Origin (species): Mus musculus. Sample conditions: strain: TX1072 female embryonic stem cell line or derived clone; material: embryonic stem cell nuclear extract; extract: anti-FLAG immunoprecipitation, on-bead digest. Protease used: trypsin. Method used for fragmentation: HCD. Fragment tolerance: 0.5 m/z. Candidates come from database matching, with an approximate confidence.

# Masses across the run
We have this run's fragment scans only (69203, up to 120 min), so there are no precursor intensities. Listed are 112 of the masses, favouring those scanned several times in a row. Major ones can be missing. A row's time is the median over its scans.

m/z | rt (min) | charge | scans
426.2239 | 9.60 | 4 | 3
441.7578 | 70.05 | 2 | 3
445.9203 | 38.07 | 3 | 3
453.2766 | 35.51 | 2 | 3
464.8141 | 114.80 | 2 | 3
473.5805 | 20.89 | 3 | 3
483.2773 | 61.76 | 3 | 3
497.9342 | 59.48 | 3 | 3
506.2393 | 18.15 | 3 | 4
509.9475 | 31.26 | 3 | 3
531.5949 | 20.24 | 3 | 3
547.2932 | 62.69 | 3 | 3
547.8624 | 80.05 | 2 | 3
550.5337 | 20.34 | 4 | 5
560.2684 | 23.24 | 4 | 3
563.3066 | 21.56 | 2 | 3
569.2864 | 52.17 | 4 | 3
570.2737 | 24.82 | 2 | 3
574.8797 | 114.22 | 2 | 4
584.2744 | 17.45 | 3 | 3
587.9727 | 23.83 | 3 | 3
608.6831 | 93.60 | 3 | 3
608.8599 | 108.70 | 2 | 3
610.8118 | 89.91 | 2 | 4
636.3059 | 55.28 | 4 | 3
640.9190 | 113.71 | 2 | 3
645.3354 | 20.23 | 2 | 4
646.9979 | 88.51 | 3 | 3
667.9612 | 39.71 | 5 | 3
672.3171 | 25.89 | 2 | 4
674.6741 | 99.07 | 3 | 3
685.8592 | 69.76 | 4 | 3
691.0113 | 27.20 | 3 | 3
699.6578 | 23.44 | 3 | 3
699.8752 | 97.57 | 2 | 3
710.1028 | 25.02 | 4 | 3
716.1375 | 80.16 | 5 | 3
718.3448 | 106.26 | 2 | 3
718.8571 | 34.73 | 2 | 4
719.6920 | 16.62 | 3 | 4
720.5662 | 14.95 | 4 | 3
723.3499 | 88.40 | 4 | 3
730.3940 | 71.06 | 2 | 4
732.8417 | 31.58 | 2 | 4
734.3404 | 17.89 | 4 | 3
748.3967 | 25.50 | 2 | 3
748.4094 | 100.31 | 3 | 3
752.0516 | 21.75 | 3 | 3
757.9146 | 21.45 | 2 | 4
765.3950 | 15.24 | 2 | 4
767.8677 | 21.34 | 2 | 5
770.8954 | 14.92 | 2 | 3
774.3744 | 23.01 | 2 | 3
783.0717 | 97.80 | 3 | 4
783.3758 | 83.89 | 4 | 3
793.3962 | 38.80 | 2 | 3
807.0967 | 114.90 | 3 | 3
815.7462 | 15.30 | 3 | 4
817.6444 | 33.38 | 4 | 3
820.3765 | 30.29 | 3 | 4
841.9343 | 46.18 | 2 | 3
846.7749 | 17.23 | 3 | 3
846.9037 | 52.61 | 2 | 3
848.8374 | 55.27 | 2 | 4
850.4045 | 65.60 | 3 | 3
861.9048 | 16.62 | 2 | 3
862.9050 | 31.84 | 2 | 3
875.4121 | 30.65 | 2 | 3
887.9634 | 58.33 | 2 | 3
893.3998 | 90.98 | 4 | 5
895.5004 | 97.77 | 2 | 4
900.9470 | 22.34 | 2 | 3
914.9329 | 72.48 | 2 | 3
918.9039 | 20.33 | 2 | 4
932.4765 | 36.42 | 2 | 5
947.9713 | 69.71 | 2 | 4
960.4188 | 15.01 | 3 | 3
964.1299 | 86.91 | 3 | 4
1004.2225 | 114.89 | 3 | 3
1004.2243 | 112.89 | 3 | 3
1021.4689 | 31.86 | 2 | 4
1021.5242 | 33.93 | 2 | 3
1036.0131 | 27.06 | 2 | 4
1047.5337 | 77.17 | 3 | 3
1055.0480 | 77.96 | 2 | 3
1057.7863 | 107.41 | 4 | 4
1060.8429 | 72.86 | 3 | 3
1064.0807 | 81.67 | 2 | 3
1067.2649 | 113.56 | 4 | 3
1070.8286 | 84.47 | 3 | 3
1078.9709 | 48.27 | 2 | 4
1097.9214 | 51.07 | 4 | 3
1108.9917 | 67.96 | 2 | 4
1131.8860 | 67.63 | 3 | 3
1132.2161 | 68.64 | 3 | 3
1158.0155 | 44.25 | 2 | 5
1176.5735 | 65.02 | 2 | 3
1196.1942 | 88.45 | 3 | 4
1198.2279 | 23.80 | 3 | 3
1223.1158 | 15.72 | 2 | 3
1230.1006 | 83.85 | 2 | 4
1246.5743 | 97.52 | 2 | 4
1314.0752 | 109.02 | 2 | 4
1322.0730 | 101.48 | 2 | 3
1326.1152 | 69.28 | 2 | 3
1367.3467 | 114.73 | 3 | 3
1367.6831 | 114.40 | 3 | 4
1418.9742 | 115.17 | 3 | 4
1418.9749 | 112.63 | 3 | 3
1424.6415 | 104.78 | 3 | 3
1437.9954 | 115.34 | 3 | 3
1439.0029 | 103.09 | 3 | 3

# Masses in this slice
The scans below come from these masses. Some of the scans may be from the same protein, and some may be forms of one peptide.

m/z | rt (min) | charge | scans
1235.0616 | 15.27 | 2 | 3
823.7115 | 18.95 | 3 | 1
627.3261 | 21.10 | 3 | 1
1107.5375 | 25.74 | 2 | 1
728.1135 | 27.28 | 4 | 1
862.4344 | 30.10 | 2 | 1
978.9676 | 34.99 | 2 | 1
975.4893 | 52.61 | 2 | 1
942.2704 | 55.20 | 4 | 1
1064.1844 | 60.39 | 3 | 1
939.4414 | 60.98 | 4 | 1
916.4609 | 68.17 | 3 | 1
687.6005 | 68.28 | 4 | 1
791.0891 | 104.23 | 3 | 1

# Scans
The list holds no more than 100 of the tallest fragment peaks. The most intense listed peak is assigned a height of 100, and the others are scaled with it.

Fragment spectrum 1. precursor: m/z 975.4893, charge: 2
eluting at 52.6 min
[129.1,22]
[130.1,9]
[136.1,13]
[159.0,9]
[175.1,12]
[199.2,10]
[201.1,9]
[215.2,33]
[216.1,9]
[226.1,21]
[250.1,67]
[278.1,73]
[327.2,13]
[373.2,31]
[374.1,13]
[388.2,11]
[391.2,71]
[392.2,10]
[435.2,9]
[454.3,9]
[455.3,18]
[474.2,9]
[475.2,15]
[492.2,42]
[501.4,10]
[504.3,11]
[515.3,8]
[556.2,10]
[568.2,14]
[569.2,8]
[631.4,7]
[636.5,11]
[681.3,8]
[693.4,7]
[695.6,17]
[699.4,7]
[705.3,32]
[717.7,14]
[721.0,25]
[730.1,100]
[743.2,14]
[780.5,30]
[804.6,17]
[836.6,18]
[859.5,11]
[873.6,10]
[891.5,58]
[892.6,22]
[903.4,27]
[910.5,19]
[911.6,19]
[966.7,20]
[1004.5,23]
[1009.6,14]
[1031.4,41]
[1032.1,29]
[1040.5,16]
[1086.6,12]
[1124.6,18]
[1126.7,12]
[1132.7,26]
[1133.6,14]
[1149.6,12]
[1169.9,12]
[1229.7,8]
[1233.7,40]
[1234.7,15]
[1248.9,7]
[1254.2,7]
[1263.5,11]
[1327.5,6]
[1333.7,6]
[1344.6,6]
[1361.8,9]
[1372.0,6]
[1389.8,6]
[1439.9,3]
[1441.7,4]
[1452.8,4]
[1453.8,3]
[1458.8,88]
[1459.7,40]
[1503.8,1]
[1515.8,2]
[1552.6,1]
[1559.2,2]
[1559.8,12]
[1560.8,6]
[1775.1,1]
Putative peptide: NYITPQTQISVSNMPTR (high)
Marked peaks:
175.1,y1
373.2,y3
504.3,y4
705.3,y6
804.6,y7
891.5,y8
1004.5,y9
1132.7,y10
1233.7,y11
1361.8,y12
681.3,y12 2+
1458.8,y13
730.1,y13 2+
1559.8,y14
780.5,y14 2+
278.1,b2
391.2,b3
492.2,b4
1344.6,y12-NH3
1441.7,y13-NH3
721.0,y13-H2O 2+
474.2,b4-H2O
475.2,b4-NH3
699.4,b6-H2O
250.1,a2
966.7,parent-H2O 2+
136.1,Y immonium
392.2,b3 isotope
892.6,y8 isotope
1133.6,y10 isotope
1234.7,y11 isotope
1459.7,y13 isotope

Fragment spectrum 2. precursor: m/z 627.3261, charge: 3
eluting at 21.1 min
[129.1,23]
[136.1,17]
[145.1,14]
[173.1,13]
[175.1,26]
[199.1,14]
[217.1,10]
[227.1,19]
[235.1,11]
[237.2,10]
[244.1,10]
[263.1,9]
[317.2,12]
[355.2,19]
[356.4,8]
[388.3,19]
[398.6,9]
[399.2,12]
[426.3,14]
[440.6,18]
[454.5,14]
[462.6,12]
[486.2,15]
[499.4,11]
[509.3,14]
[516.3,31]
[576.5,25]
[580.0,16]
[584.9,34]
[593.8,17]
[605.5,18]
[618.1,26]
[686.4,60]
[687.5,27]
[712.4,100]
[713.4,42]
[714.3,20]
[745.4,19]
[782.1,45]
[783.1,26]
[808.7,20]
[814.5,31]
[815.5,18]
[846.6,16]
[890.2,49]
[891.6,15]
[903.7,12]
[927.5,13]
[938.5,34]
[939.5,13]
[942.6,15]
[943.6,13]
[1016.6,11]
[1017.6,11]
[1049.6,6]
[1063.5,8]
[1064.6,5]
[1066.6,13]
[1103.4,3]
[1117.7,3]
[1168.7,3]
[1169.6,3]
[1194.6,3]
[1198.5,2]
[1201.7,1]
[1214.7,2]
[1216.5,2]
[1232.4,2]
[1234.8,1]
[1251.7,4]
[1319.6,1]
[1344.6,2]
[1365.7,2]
Putative peptide: RLESPEPEQQGLQAAAR (high)
Marked peaks:
175.1,y1
317.2,y3
388.3,y4
516.3,y5
686.4,y7
814.5,y8
942.6,y9
1168.7,y11
584.9,y11 2+
136.1,b2 2+
399.2,b3
486.2,b4
712.4,b6
938.5,b8
1066.6,b9
1194.6,b10
1251.7,b11
782.1,b14 2+
1049.6,b9-NH3
129.1,a1
687.5,y7 isotope
713.4,b6 isotope
815.5,y8 isotope
939.5,b8 isotope
1169.6,y11 isotope

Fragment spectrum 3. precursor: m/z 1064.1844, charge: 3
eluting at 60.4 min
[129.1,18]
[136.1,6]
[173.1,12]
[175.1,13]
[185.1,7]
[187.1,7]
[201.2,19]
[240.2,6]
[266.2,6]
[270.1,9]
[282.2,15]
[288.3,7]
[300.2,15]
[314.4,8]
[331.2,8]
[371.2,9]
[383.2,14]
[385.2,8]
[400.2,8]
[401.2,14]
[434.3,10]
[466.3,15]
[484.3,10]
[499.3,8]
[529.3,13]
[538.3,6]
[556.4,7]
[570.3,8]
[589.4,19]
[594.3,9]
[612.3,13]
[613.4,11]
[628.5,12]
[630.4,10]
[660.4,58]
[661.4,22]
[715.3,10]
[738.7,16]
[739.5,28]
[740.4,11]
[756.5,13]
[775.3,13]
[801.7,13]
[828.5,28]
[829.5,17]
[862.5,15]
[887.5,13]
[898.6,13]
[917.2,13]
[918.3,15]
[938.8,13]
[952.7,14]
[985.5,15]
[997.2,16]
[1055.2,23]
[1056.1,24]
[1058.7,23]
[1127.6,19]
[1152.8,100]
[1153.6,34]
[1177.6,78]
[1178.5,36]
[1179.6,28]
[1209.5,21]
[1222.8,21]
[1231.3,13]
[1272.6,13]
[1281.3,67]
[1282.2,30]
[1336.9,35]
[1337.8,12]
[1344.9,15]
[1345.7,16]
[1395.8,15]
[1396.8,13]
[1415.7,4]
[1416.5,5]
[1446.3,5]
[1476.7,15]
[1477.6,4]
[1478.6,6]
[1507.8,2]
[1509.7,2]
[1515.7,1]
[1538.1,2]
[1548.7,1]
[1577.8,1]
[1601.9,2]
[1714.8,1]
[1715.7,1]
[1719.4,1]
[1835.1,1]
Putative peptide: LSVTTQGSLPDTSKGELPSDPAFSDPESEAK (high)
Marked peaks:
434.3,y4
660.4,y6
775.3,y7
862.5,y8
1177.6,y11
589.4,y11 2+
1476.7,y14
952.7,y18 2+
1152.8,y22 2+
1209.5,y23 2+
1281.3,y25 2+
1395.8,y27 2+
1446.3,y28 2+
300.2,b3
401.2,b4
630.4,b6
887.5,b9
1415.7,b14
1601.9,b16
801.7,b16 2+
1714.8,b17
1056.1,b21 2+
129.1,y1-H2O
383.2,b4-H2O
484.3,b5-H2O
612.3,b6-H2O
756.5,b8-H2O
173.1,a2
282.2,b3-H2O or y5 2+
661.4,y6 isotope
1178.5,y11 isotope
1477.6,y14 isotope
1715.7,b17 isotope

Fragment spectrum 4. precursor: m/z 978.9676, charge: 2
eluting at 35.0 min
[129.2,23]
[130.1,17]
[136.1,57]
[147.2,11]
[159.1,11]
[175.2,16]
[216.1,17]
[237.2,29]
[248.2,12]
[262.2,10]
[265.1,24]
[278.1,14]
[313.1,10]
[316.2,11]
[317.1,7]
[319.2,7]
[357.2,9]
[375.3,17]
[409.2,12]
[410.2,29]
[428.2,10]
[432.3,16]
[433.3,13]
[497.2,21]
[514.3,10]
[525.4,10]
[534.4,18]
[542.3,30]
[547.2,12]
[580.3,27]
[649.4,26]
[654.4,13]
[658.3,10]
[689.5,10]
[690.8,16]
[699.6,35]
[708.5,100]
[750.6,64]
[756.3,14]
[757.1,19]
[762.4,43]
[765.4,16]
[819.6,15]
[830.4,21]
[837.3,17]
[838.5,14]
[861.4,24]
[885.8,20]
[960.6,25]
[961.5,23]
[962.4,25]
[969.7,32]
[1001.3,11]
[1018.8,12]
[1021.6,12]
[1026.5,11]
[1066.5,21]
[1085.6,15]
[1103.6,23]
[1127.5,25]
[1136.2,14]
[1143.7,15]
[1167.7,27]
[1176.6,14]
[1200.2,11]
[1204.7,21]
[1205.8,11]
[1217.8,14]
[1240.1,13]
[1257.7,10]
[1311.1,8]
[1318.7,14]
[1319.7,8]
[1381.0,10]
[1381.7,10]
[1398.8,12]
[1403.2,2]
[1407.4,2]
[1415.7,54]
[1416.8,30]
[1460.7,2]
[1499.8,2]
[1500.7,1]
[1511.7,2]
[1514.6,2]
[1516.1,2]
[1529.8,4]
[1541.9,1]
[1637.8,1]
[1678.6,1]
Putative peptide: YTYNPNTNQVIDTNATK (high)
Marked peaks:
147.2,y1
248.2,y2
319.2,y3
433.3,y4
534.4,y5
649.4,y6
762.4,y7
861.4,y8
1103.6,y10
1204.7,y11
1318.7,y12
1415.7,y13
708.5,y13 2+
1529.8,y14
765.4,y14 2+
265.1,b2
428.2,b3
542.3,b4
129.2,y1-H2O
1085.6,y10-H2O
699.6,y13-H2O 2+
1511.7,y14-H2O
410.2,b3-H2O
837.3,b7-NH3
237.2,a2
514.3,a4
969.7,parent-H2O 2+
1205.8,y11 isotope
1319.7,y12 isotope
1416.8,y13 isotope

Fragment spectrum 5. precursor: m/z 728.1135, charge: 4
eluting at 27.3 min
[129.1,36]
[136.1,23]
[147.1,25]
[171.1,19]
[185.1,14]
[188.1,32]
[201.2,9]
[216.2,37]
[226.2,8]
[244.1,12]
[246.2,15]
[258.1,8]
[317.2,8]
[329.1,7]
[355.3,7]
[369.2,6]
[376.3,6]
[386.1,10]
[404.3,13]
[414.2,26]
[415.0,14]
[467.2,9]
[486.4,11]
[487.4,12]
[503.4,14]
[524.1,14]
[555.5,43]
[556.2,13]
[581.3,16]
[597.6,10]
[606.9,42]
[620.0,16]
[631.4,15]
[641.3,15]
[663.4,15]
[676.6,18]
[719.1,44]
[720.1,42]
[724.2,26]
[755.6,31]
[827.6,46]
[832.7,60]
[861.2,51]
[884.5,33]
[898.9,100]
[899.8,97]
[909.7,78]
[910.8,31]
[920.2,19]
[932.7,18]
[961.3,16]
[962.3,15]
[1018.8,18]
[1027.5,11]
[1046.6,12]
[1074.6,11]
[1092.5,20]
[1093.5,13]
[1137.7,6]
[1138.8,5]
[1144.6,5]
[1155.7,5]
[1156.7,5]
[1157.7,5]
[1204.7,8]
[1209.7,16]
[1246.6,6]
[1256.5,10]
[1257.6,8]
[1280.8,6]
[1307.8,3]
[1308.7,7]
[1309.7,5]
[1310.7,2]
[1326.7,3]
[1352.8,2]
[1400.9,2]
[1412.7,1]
Putative peptide: NTSTVDKQDCPGPGPEKEQAPVQVSGIK (high)
Marked peaks:
147.1,y1
317.2,y3
404.3,y4
503.4,y5
631.4,y6
827.6,y8
1155.7,y11
755.6,y14 2+
832.7,y16 2+
555.5,y16 3+
861.2,y17 2+
909.7,y18 2+
606.9,y18 3+
961.3,y19 2+
641.3,y19 3+
1018.8,y20 2+
898.9,y26 3+
932.7,y27 3+
216.2,b2
1092.5,b10
1246.6,b12
884.5,b26 3+
129.1,y1-H2O
386.1,b4-H2O
1326.7,b13-NH3
188.1,a2
376.3,a4
1093.5,b10 isotope
1156.7,y11 isotope

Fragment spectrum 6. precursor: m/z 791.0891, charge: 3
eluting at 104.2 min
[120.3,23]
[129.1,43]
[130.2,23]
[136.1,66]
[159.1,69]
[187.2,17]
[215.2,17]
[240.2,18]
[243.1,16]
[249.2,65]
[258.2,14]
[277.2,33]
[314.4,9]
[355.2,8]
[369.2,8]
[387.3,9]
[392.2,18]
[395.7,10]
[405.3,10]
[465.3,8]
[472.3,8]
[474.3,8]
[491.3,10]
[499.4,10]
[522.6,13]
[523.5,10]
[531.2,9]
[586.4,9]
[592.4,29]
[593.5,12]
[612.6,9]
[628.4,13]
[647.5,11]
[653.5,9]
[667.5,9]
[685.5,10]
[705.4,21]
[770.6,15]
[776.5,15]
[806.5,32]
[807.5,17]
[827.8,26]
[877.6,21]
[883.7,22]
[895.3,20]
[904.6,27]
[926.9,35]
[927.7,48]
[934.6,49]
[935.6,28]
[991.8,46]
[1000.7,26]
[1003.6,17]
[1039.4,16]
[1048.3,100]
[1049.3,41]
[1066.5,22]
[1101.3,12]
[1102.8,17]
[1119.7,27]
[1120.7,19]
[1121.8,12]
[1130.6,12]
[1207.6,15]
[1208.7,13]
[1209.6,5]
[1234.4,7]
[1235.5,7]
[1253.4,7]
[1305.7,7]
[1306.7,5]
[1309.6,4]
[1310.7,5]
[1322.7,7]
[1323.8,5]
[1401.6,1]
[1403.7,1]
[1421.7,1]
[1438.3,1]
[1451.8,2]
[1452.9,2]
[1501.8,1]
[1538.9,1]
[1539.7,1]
Putative peptide: YILESLNSEDGFVKELFVLR (high)
Marked peaks:
387.3,y3
647.5,y5
776.5,y6
904.6,y7
1003.6,y8
1207.6,y10
1322.7,y11
1451.8,y12
1538.9,y13
883.7,y15 2+
926.9,y16 2+
991.8,y17 2+
1048.3,y18 2+
277.2,b2
369.2,y3-H2O
1305.7,y11-NH3
249.2,a2
491.3,a4
120.3,F immonium
136.1,Y immonium
1208.7,y10 isotope
1306.7,y11-NH3 isotope
1323.8,y11 isotope
1452.9,y12 isotope
1539.7,y13 isotope

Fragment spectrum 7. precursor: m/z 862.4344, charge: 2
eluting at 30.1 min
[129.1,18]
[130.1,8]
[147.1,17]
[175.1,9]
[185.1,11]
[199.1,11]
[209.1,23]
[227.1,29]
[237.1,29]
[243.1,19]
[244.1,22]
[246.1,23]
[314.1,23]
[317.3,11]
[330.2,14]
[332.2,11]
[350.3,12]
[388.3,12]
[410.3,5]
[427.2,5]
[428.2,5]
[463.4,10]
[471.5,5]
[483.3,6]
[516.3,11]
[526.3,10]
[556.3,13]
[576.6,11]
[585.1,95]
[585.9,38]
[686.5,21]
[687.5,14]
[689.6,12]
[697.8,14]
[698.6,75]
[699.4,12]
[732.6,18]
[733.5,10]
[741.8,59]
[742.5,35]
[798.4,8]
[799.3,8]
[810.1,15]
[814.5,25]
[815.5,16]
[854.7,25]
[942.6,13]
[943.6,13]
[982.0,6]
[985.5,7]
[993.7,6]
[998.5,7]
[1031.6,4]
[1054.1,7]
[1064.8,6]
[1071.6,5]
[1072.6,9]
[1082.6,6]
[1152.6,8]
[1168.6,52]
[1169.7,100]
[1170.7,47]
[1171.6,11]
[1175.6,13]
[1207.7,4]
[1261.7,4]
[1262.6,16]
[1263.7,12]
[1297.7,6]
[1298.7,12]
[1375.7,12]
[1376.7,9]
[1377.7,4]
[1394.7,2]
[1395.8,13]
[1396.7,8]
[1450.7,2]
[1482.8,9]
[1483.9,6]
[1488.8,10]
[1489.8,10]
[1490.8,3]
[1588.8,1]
Compared with scan 2, the neutral mass is about 156.10 Da lighter. Recurring here: that scan's y3, y4, y5, y7, y8, y9, y11 and y11 2+. Moved by the same mass: that scan's b3 to 243.1 (b2 here), b4 to 330.2 (b3 here), b6 to 556.3 (b5 here).
Putative peptide: LESPEPEQQGLQAAAR (high)
Marked peaks:
175.1,y1
246.1,y2
317.3,y3
388.3,y4
516.3,y5
686.5,y7
814.5,y8
942.6,y9
1071.6,y10
1168.6,y11
585.1,y11 2+
1297.7,y12
1394.7,y13
697.8,y13 2+
741.8,y14 2+
243.1,b2
330.2,b3
427.2,b4
556.3,b5
410.3,b4-NH3
1450.7,a14
815.5,y8 isotope

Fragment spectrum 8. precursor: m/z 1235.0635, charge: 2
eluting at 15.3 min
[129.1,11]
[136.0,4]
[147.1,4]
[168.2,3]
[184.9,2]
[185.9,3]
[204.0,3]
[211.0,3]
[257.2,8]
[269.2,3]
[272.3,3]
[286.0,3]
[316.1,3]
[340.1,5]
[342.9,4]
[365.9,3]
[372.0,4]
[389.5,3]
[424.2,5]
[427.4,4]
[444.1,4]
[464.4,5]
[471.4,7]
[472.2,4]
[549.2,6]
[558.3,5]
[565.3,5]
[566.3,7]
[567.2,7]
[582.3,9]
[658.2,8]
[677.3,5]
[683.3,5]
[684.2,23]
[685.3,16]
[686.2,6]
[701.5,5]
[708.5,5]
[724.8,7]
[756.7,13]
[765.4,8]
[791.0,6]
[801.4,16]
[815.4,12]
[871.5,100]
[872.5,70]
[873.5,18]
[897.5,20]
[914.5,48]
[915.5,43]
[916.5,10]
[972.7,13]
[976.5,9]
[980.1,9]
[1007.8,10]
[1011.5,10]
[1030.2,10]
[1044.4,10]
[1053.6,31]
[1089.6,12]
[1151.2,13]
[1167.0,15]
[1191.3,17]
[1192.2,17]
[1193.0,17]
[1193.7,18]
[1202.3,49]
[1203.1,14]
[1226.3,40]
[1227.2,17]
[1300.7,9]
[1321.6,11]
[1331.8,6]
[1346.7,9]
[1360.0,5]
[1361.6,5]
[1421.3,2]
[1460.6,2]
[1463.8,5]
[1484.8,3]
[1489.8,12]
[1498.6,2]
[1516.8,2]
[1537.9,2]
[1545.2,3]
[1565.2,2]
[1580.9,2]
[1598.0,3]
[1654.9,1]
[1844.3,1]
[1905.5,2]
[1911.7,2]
Putative peptide: no peptide assigned

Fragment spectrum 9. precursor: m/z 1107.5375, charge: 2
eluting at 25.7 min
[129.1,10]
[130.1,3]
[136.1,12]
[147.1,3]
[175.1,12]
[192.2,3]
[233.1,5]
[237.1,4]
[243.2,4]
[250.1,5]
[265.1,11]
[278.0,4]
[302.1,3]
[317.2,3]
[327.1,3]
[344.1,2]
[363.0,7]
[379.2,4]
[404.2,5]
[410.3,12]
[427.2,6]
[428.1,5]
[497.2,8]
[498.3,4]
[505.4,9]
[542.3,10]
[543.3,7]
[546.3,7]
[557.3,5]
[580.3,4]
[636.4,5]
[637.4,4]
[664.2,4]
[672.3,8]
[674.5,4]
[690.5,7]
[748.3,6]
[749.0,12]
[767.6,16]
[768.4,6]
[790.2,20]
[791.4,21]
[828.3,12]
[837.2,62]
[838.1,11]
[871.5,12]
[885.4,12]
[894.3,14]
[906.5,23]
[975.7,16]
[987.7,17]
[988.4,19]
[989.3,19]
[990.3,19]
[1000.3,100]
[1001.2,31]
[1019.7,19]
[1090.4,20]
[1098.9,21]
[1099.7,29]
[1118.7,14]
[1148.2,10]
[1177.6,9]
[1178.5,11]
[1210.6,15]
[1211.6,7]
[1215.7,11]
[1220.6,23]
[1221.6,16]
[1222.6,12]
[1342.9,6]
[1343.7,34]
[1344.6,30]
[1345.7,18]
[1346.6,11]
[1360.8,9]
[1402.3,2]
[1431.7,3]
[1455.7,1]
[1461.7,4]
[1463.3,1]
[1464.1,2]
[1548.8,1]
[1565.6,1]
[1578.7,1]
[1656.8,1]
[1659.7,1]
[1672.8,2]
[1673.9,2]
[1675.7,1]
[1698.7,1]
Against scan 4, this peptide measures about 257.14 Da heavier. The peaks in common include that scan's b2, b4 and y1. Moved by the same mass: scan 4's y2 to 505.4 (y4 here), y4 to 690.5 (y6 here), y5 to 791.4 (y7 here), y6 to 906.5 (y8 here), y7 to 1019.7 (y9 here).
Putative peptide: YTYNPNTNQVIDTNATKEK (high)
Marked peaks:
147.1,y1
404.2,y3
505.4,y4
690.5,y6
791.4,y7
906.5,y8
1019.7,y9
1118.7,y10
1360.8,y12
1461.7,y13
837.2,y15 2+
894.3,y16 2+
975.7,y17 2+
265.1,b2
542.3,b4
129.1,y1-H2O
1342.9,y12-H2O
1343.7,y12-NH3
410.3,b3-H2O
1177.6,b10-H2O
1178.5,b10-NH3
237.1,a2
1098.9,parent-H2O 2+
1344.6,y12-NH3 isotope

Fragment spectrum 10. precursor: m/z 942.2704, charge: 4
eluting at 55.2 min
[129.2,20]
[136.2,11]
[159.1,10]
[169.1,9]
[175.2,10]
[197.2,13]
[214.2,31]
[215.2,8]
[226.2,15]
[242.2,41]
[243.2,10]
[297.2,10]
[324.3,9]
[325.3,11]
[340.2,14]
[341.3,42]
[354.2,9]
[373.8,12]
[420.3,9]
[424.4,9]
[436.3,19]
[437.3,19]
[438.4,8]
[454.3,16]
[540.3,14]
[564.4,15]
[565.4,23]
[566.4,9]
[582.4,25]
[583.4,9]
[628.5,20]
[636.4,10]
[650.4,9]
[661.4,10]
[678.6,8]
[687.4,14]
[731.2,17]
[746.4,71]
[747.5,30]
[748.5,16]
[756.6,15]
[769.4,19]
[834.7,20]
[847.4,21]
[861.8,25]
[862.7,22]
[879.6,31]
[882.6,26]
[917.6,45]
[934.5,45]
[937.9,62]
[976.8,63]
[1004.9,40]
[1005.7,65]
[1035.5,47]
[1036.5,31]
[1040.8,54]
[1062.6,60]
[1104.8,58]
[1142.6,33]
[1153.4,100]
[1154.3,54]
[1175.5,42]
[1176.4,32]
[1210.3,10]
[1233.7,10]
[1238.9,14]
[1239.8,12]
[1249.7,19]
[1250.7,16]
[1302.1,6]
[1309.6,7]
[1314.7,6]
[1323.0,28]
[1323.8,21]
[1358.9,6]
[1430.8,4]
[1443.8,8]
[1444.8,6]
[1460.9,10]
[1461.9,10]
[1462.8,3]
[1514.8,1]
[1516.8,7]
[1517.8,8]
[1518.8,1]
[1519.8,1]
Putative peptide: QLVLQPVKGSAPAGNPGAAGPPLKPAVTLTSTPTQGESK picked at isotope +1 (fairly high); else QLVLQPVKGSAPAGN[Deamidated]PGAAGPPLKPAVTLTSTPTQGESK (very low)
Marked peaks for the leading candidate:
420.3,y4
325.3,y6 2+
746.4,y7
373.8,y7 2+
847.4,y8
424.4,y8 2+
934.5,y9
1035.5,y10
1249.7,y12
1516.8,y15
976.8,y19 2+
1040.8,y21 2+
1104.8,y23 2+
1153.4,y24 2+
769.4,y24 3+
1210.3,y25 2+
1238.9,y26 2+
1323.0,y28 2+
1142.6,y36 3+
1175.5,y37 3+
242.2,b2
341.3,b3
454.3,b4
582.4,b5
1460.9,b15
1309.6,b28 2+
129.2,y1-H2O
324.3,b3-NH3
436.3,b4-H2O
437.3,b4-NH3
564.4,b5-H2O
565.4,b5-NH3
661.4,b6-H2O
1443.8,b15-NH3
214.2,a2
1004.9,b22 2+ or y20 2+
937.9,parent-H2O 4+
438.4,b4-NH3 isotope
566.4,b5-NH3 isotope
583.4,b5 isotope
747.5,y7 isotope
1036.5,y10 isotope
1250.7,y12 isotope
1444.8,b15-NH3 isotope
1461.9,b15 isotope

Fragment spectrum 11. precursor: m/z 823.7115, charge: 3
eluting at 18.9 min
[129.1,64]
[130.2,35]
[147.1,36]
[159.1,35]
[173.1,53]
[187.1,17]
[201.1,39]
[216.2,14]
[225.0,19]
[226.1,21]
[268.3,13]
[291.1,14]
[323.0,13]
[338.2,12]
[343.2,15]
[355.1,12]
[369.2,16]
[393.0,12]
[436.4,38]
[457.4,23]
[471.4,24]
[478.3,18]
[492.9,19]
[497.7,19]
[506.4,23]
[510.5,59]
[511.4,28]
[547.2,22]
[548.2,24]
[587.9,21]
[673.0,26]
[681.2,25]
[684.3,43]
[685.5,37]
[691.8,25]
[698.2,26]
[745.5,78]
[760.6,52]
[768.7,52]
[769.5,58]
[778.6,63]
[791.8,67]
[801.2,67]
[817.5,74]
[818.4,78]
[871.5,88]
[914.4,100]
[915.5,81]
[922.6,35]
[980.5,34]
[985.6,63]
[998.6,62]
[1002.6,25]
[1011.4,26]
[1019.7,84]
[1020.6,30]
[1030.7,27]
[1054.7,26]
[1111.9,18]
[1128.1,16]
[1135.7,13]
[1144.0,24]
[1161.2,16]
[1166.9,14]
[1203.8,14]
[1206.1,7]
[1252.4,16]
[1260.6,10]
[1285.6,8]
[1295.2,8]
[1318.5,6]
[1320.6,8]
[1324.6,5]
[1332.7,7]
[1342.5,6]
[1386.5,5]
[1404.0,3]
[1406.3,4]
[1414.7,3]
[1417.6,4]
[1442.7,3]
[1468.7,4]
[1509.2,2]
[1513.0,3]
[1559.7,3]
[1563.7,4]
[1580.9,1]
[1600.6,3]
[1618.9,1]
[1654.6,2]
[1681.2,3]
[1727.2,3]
Putative peptide: unidentified

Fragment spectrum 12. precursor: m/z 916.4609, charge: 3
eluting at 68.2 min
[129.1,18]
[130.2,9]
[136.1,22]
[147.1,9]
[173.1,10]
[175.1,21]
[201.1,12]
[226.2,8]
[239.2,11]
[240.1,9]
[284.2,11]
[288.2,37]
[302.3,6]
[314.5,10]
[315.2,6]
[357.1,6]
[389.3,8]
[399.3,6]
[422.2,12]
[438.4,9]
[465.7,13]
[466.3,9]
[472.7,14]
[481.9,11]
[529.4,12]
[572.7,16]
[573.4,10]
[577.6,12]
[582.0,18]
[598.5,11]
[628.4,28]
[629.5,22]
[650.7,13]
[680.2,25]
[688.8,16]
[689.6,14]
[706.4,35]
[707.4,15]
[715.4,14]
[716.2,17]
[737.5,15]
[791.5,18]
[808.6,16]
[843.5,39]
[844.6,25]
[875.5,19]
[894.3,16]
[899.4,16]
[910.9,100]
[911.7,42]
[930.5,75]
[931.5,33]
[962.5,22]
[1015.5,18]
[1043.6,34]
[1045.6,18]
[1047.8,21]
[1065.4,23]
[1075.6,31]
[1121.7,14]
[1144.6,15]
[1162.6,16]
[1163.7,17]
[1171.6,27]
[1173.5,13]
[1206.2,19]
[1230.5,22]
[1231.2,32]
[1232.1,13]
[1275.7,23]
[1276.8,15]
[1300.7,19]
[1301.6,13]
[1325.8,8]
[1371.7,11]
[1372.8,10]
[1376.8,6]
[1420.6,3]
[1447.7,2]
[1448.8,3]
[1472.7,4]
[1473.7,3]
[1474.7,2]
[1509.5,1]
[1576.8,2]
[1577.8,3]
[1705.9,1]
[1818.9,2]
Putative peptide: RLEAQNYSLSLTAEQLSHSMAELR (high)
Marked peaks:
175.1,y1
288.2,y2
706.4,y6
843.5,y7
422.2,y7 2+
930.5,y8
465.7,y8 2+
1043.6,y9
1171.6,y10
1300.7,y11
1371.7,y12
1472.7,y13
598.5,b5
357.1,b6 2+
875.5,b7
438.4,b7 2+
962.5,b8
481.9,b8 2+
1162.6,b10
582.0,b10 2+
1275.7,b11
1376.8,b12
688.8,b12 2+
1447.7,b13
1576.8,b14
1065.4,b19 2+
1144.6,b10-H2O
715.4,b13-H2O 2+
1121.7,b20-H2O 2+
129.1,a1
529.4,y14 3+ or b9-H2O 2+
1075.6,b9 or y19 2+
1230.5,b22 2+ or y22-H2O 2+
910.9,parent-H2O 3+
136.1,Y immonium
707.4,y6 isotope
844.6,y7 isotope
931.5,y8 isotope
1276.8,b11 isotope
1301.6,y11 isotope
1372.8,y12 isotope
1473.7,y13 isotope

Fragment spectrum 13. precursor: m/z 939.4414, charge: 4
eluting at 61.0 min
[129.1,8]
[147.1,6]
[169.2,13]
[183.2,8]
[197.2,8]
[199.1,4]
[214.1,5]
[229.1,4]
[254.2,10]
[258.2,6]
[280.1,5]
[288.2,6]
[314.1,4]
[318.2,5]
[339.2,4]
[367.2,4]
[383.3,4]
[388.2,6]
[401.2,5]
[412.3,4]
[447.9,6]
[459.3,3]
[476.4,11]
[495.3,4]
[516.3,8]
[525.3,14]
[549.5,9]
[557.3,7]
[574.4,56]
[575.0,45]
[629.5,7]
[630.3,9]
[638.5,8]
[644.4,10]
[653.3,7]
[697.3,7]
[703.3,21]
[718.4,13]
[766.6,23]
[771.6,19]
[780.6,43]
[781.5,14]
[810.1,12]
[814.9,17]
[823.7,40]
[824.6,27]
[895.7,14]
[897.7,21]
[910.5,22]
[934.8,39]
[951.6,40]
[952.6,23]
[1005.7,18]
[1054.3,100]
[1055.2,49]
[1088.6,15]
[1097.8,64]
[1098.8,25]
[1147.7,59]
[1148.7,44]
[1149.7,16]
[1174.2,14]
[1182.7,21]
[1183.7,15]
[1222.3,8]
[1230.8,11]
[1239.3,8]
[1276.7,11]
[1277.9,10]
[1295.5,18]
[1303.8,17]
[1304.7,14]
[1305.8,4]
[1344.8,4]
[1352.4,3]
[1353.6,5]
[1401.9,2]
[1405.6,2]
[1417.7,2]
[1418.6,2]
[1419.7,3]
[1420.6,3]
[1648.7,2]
Putative peptide: ESALRSPCSSTEPLCSPSESDSDLEPVGAGIQHLQK (high)
Marked peaks:
147.1,y1
388.2,y3
525.3,y4
653.3,y5
766.6,y6
823.7,y7
412.3,y7 2+
447.9,y8 2+
951.6,y9
476.4,y9 2+
1147.7,y11
574.4,y11 2+
1276.7,y12
897.7,y17 2+
1054.3,y20 2+
703.3,y20 3+
1097.8,y21 2+
288.2,b3
401.2,b4
557.3,b5
644.4,b6
1648.7,b16
258.2,y2-NH3
1088.6,y21-H2O 2+
199.1,b2-H2O
383.3,b4-H2O
1005.7,y19 2+ or y29 3+
824.6,y7 isotope
952.6,y9 isotope
1148.7,y11 isotope
1277.9,y12 isotope

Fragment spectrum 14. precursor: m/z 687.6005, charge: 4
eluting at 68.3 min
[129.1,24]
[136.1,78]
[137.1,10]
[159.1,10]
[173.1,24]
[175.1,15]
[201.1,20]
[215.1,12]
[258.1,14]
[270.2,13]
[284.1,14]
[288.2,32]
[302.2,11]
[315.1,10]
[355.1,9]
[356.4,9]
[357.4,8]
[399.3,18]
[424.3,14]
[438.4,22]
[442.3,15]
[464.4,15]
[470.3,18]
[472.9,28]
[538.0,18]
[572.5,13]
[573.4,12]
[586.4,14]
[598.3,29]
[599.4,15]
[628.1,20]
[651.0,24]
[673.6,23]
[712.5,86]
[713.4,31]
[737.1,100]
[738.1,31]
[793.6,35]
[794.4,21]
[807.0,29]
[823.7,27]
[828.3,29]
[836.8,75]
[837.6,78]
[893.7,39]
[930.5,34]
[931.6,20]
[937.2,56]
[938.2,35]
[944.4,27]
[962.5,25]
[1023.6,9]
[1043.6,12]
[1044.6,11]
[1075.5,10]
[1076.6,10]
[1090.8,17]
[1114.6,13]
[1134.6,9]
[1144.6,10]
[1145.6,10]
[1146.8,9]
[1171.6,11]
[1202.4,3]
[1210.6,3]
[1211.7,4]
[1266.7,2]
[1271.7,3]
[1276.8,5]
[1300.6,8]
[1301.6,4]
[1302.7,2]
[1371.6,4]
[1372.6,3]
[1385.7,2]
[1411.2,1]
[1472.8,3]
Same neutral mass as scan 12, in a different charge state and at about the same time. The peaks in common include that scan's y1, y2, y8, y9, y10, y11, y12 and y13.
Putative peptide: RLEAQNYSLSLTAEQLSHSMAELR (high)
Marked peaks:
175.1,y1
288.2,y2
930.5,y8
1043.6,y9
1171.6,y10
586.4,y10 2+
1300.6,y11
651.0,y11 2+
1371.6,y12
1472.8,y13
737.1,y13 2+
793.6,y14 2+
836.8,y15 2+
893.7,y16 2+
937.2,y17 2+
270.2,b2
399.3,b3
470.3,b4
598.3,b5
712.5,b6
438.4,b7 2+
962.5,b8
1144.6,b10-H2O
1145.6,b10-NH3
129.1,a1
442.3,a4
1134.6,a10
1075.5,y19 2+ or b9
136.1,Y immonium
713.4,b6 isotope
931.6,y8 isotope
1146.8,b10-NH3 isotope
1301.6,y11 isotope
1372.6,y12 isotope

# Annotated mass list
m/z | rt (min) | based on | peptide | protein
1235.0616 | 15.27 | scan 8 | no label | -
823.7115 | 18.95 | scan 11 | no label | -
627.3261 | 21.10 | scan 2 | RLESPEPEQQGLQAAAR | Pimreg
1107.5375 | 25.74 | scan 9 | YTYNPNTNQVIDTNATKEK | Resf1
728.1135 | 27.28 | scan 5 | NTSTVDKQDCPGPGPEKEQAPVQVSGIK | Resf1
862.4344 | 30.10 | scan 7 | LESPEPEQQGLQAAAR | Pimreg
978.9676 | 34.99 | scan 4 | YTYNPNTNQVIDTNATK | Resf1
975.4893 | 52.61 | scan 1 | NYITPQTQISVSNMPTR | Resf1
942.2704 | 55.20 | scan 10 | QLVLQPVKGSAPAGNPGAAGPPLKPAVTLTSTPTQGESK picked at isotope +1 | Chd8
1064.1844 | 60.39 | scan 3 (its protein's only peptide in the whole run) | LSVTTQGSLPDTSKGELPSDPAFSDPESEAK | Dot1l (rests on one peptide)
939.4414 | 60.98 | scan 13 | ESALRSPCSSTEPLCSPSESDSDLEPVGAGIQHLQK | Pimreg
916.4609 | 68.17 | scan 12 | RLEAQNYSLSLTAEQLSHSMAELR | Gse1
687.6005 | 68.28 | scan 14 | RLEAQNYSLSLTAEQLSHSMAELR | Gse1
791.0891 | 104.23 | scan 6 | YILESLNSEDGFVKELFVLR | Atr

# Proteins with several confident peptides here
- Scans 1, 4, 5 and 9: 4 peptides of Retroelement silencing factor 1 (Resf1, Q5DTW7). These scans cover residues 80-96, 368-386 and 1420-1447 of its 1521 residues.
- Scans 2, 7 and 13: 3 peptides of Protein PIMREG (Pimreg, Q8BFY7). These scans cover residues 69-85 and 172-207 of its 231 residues.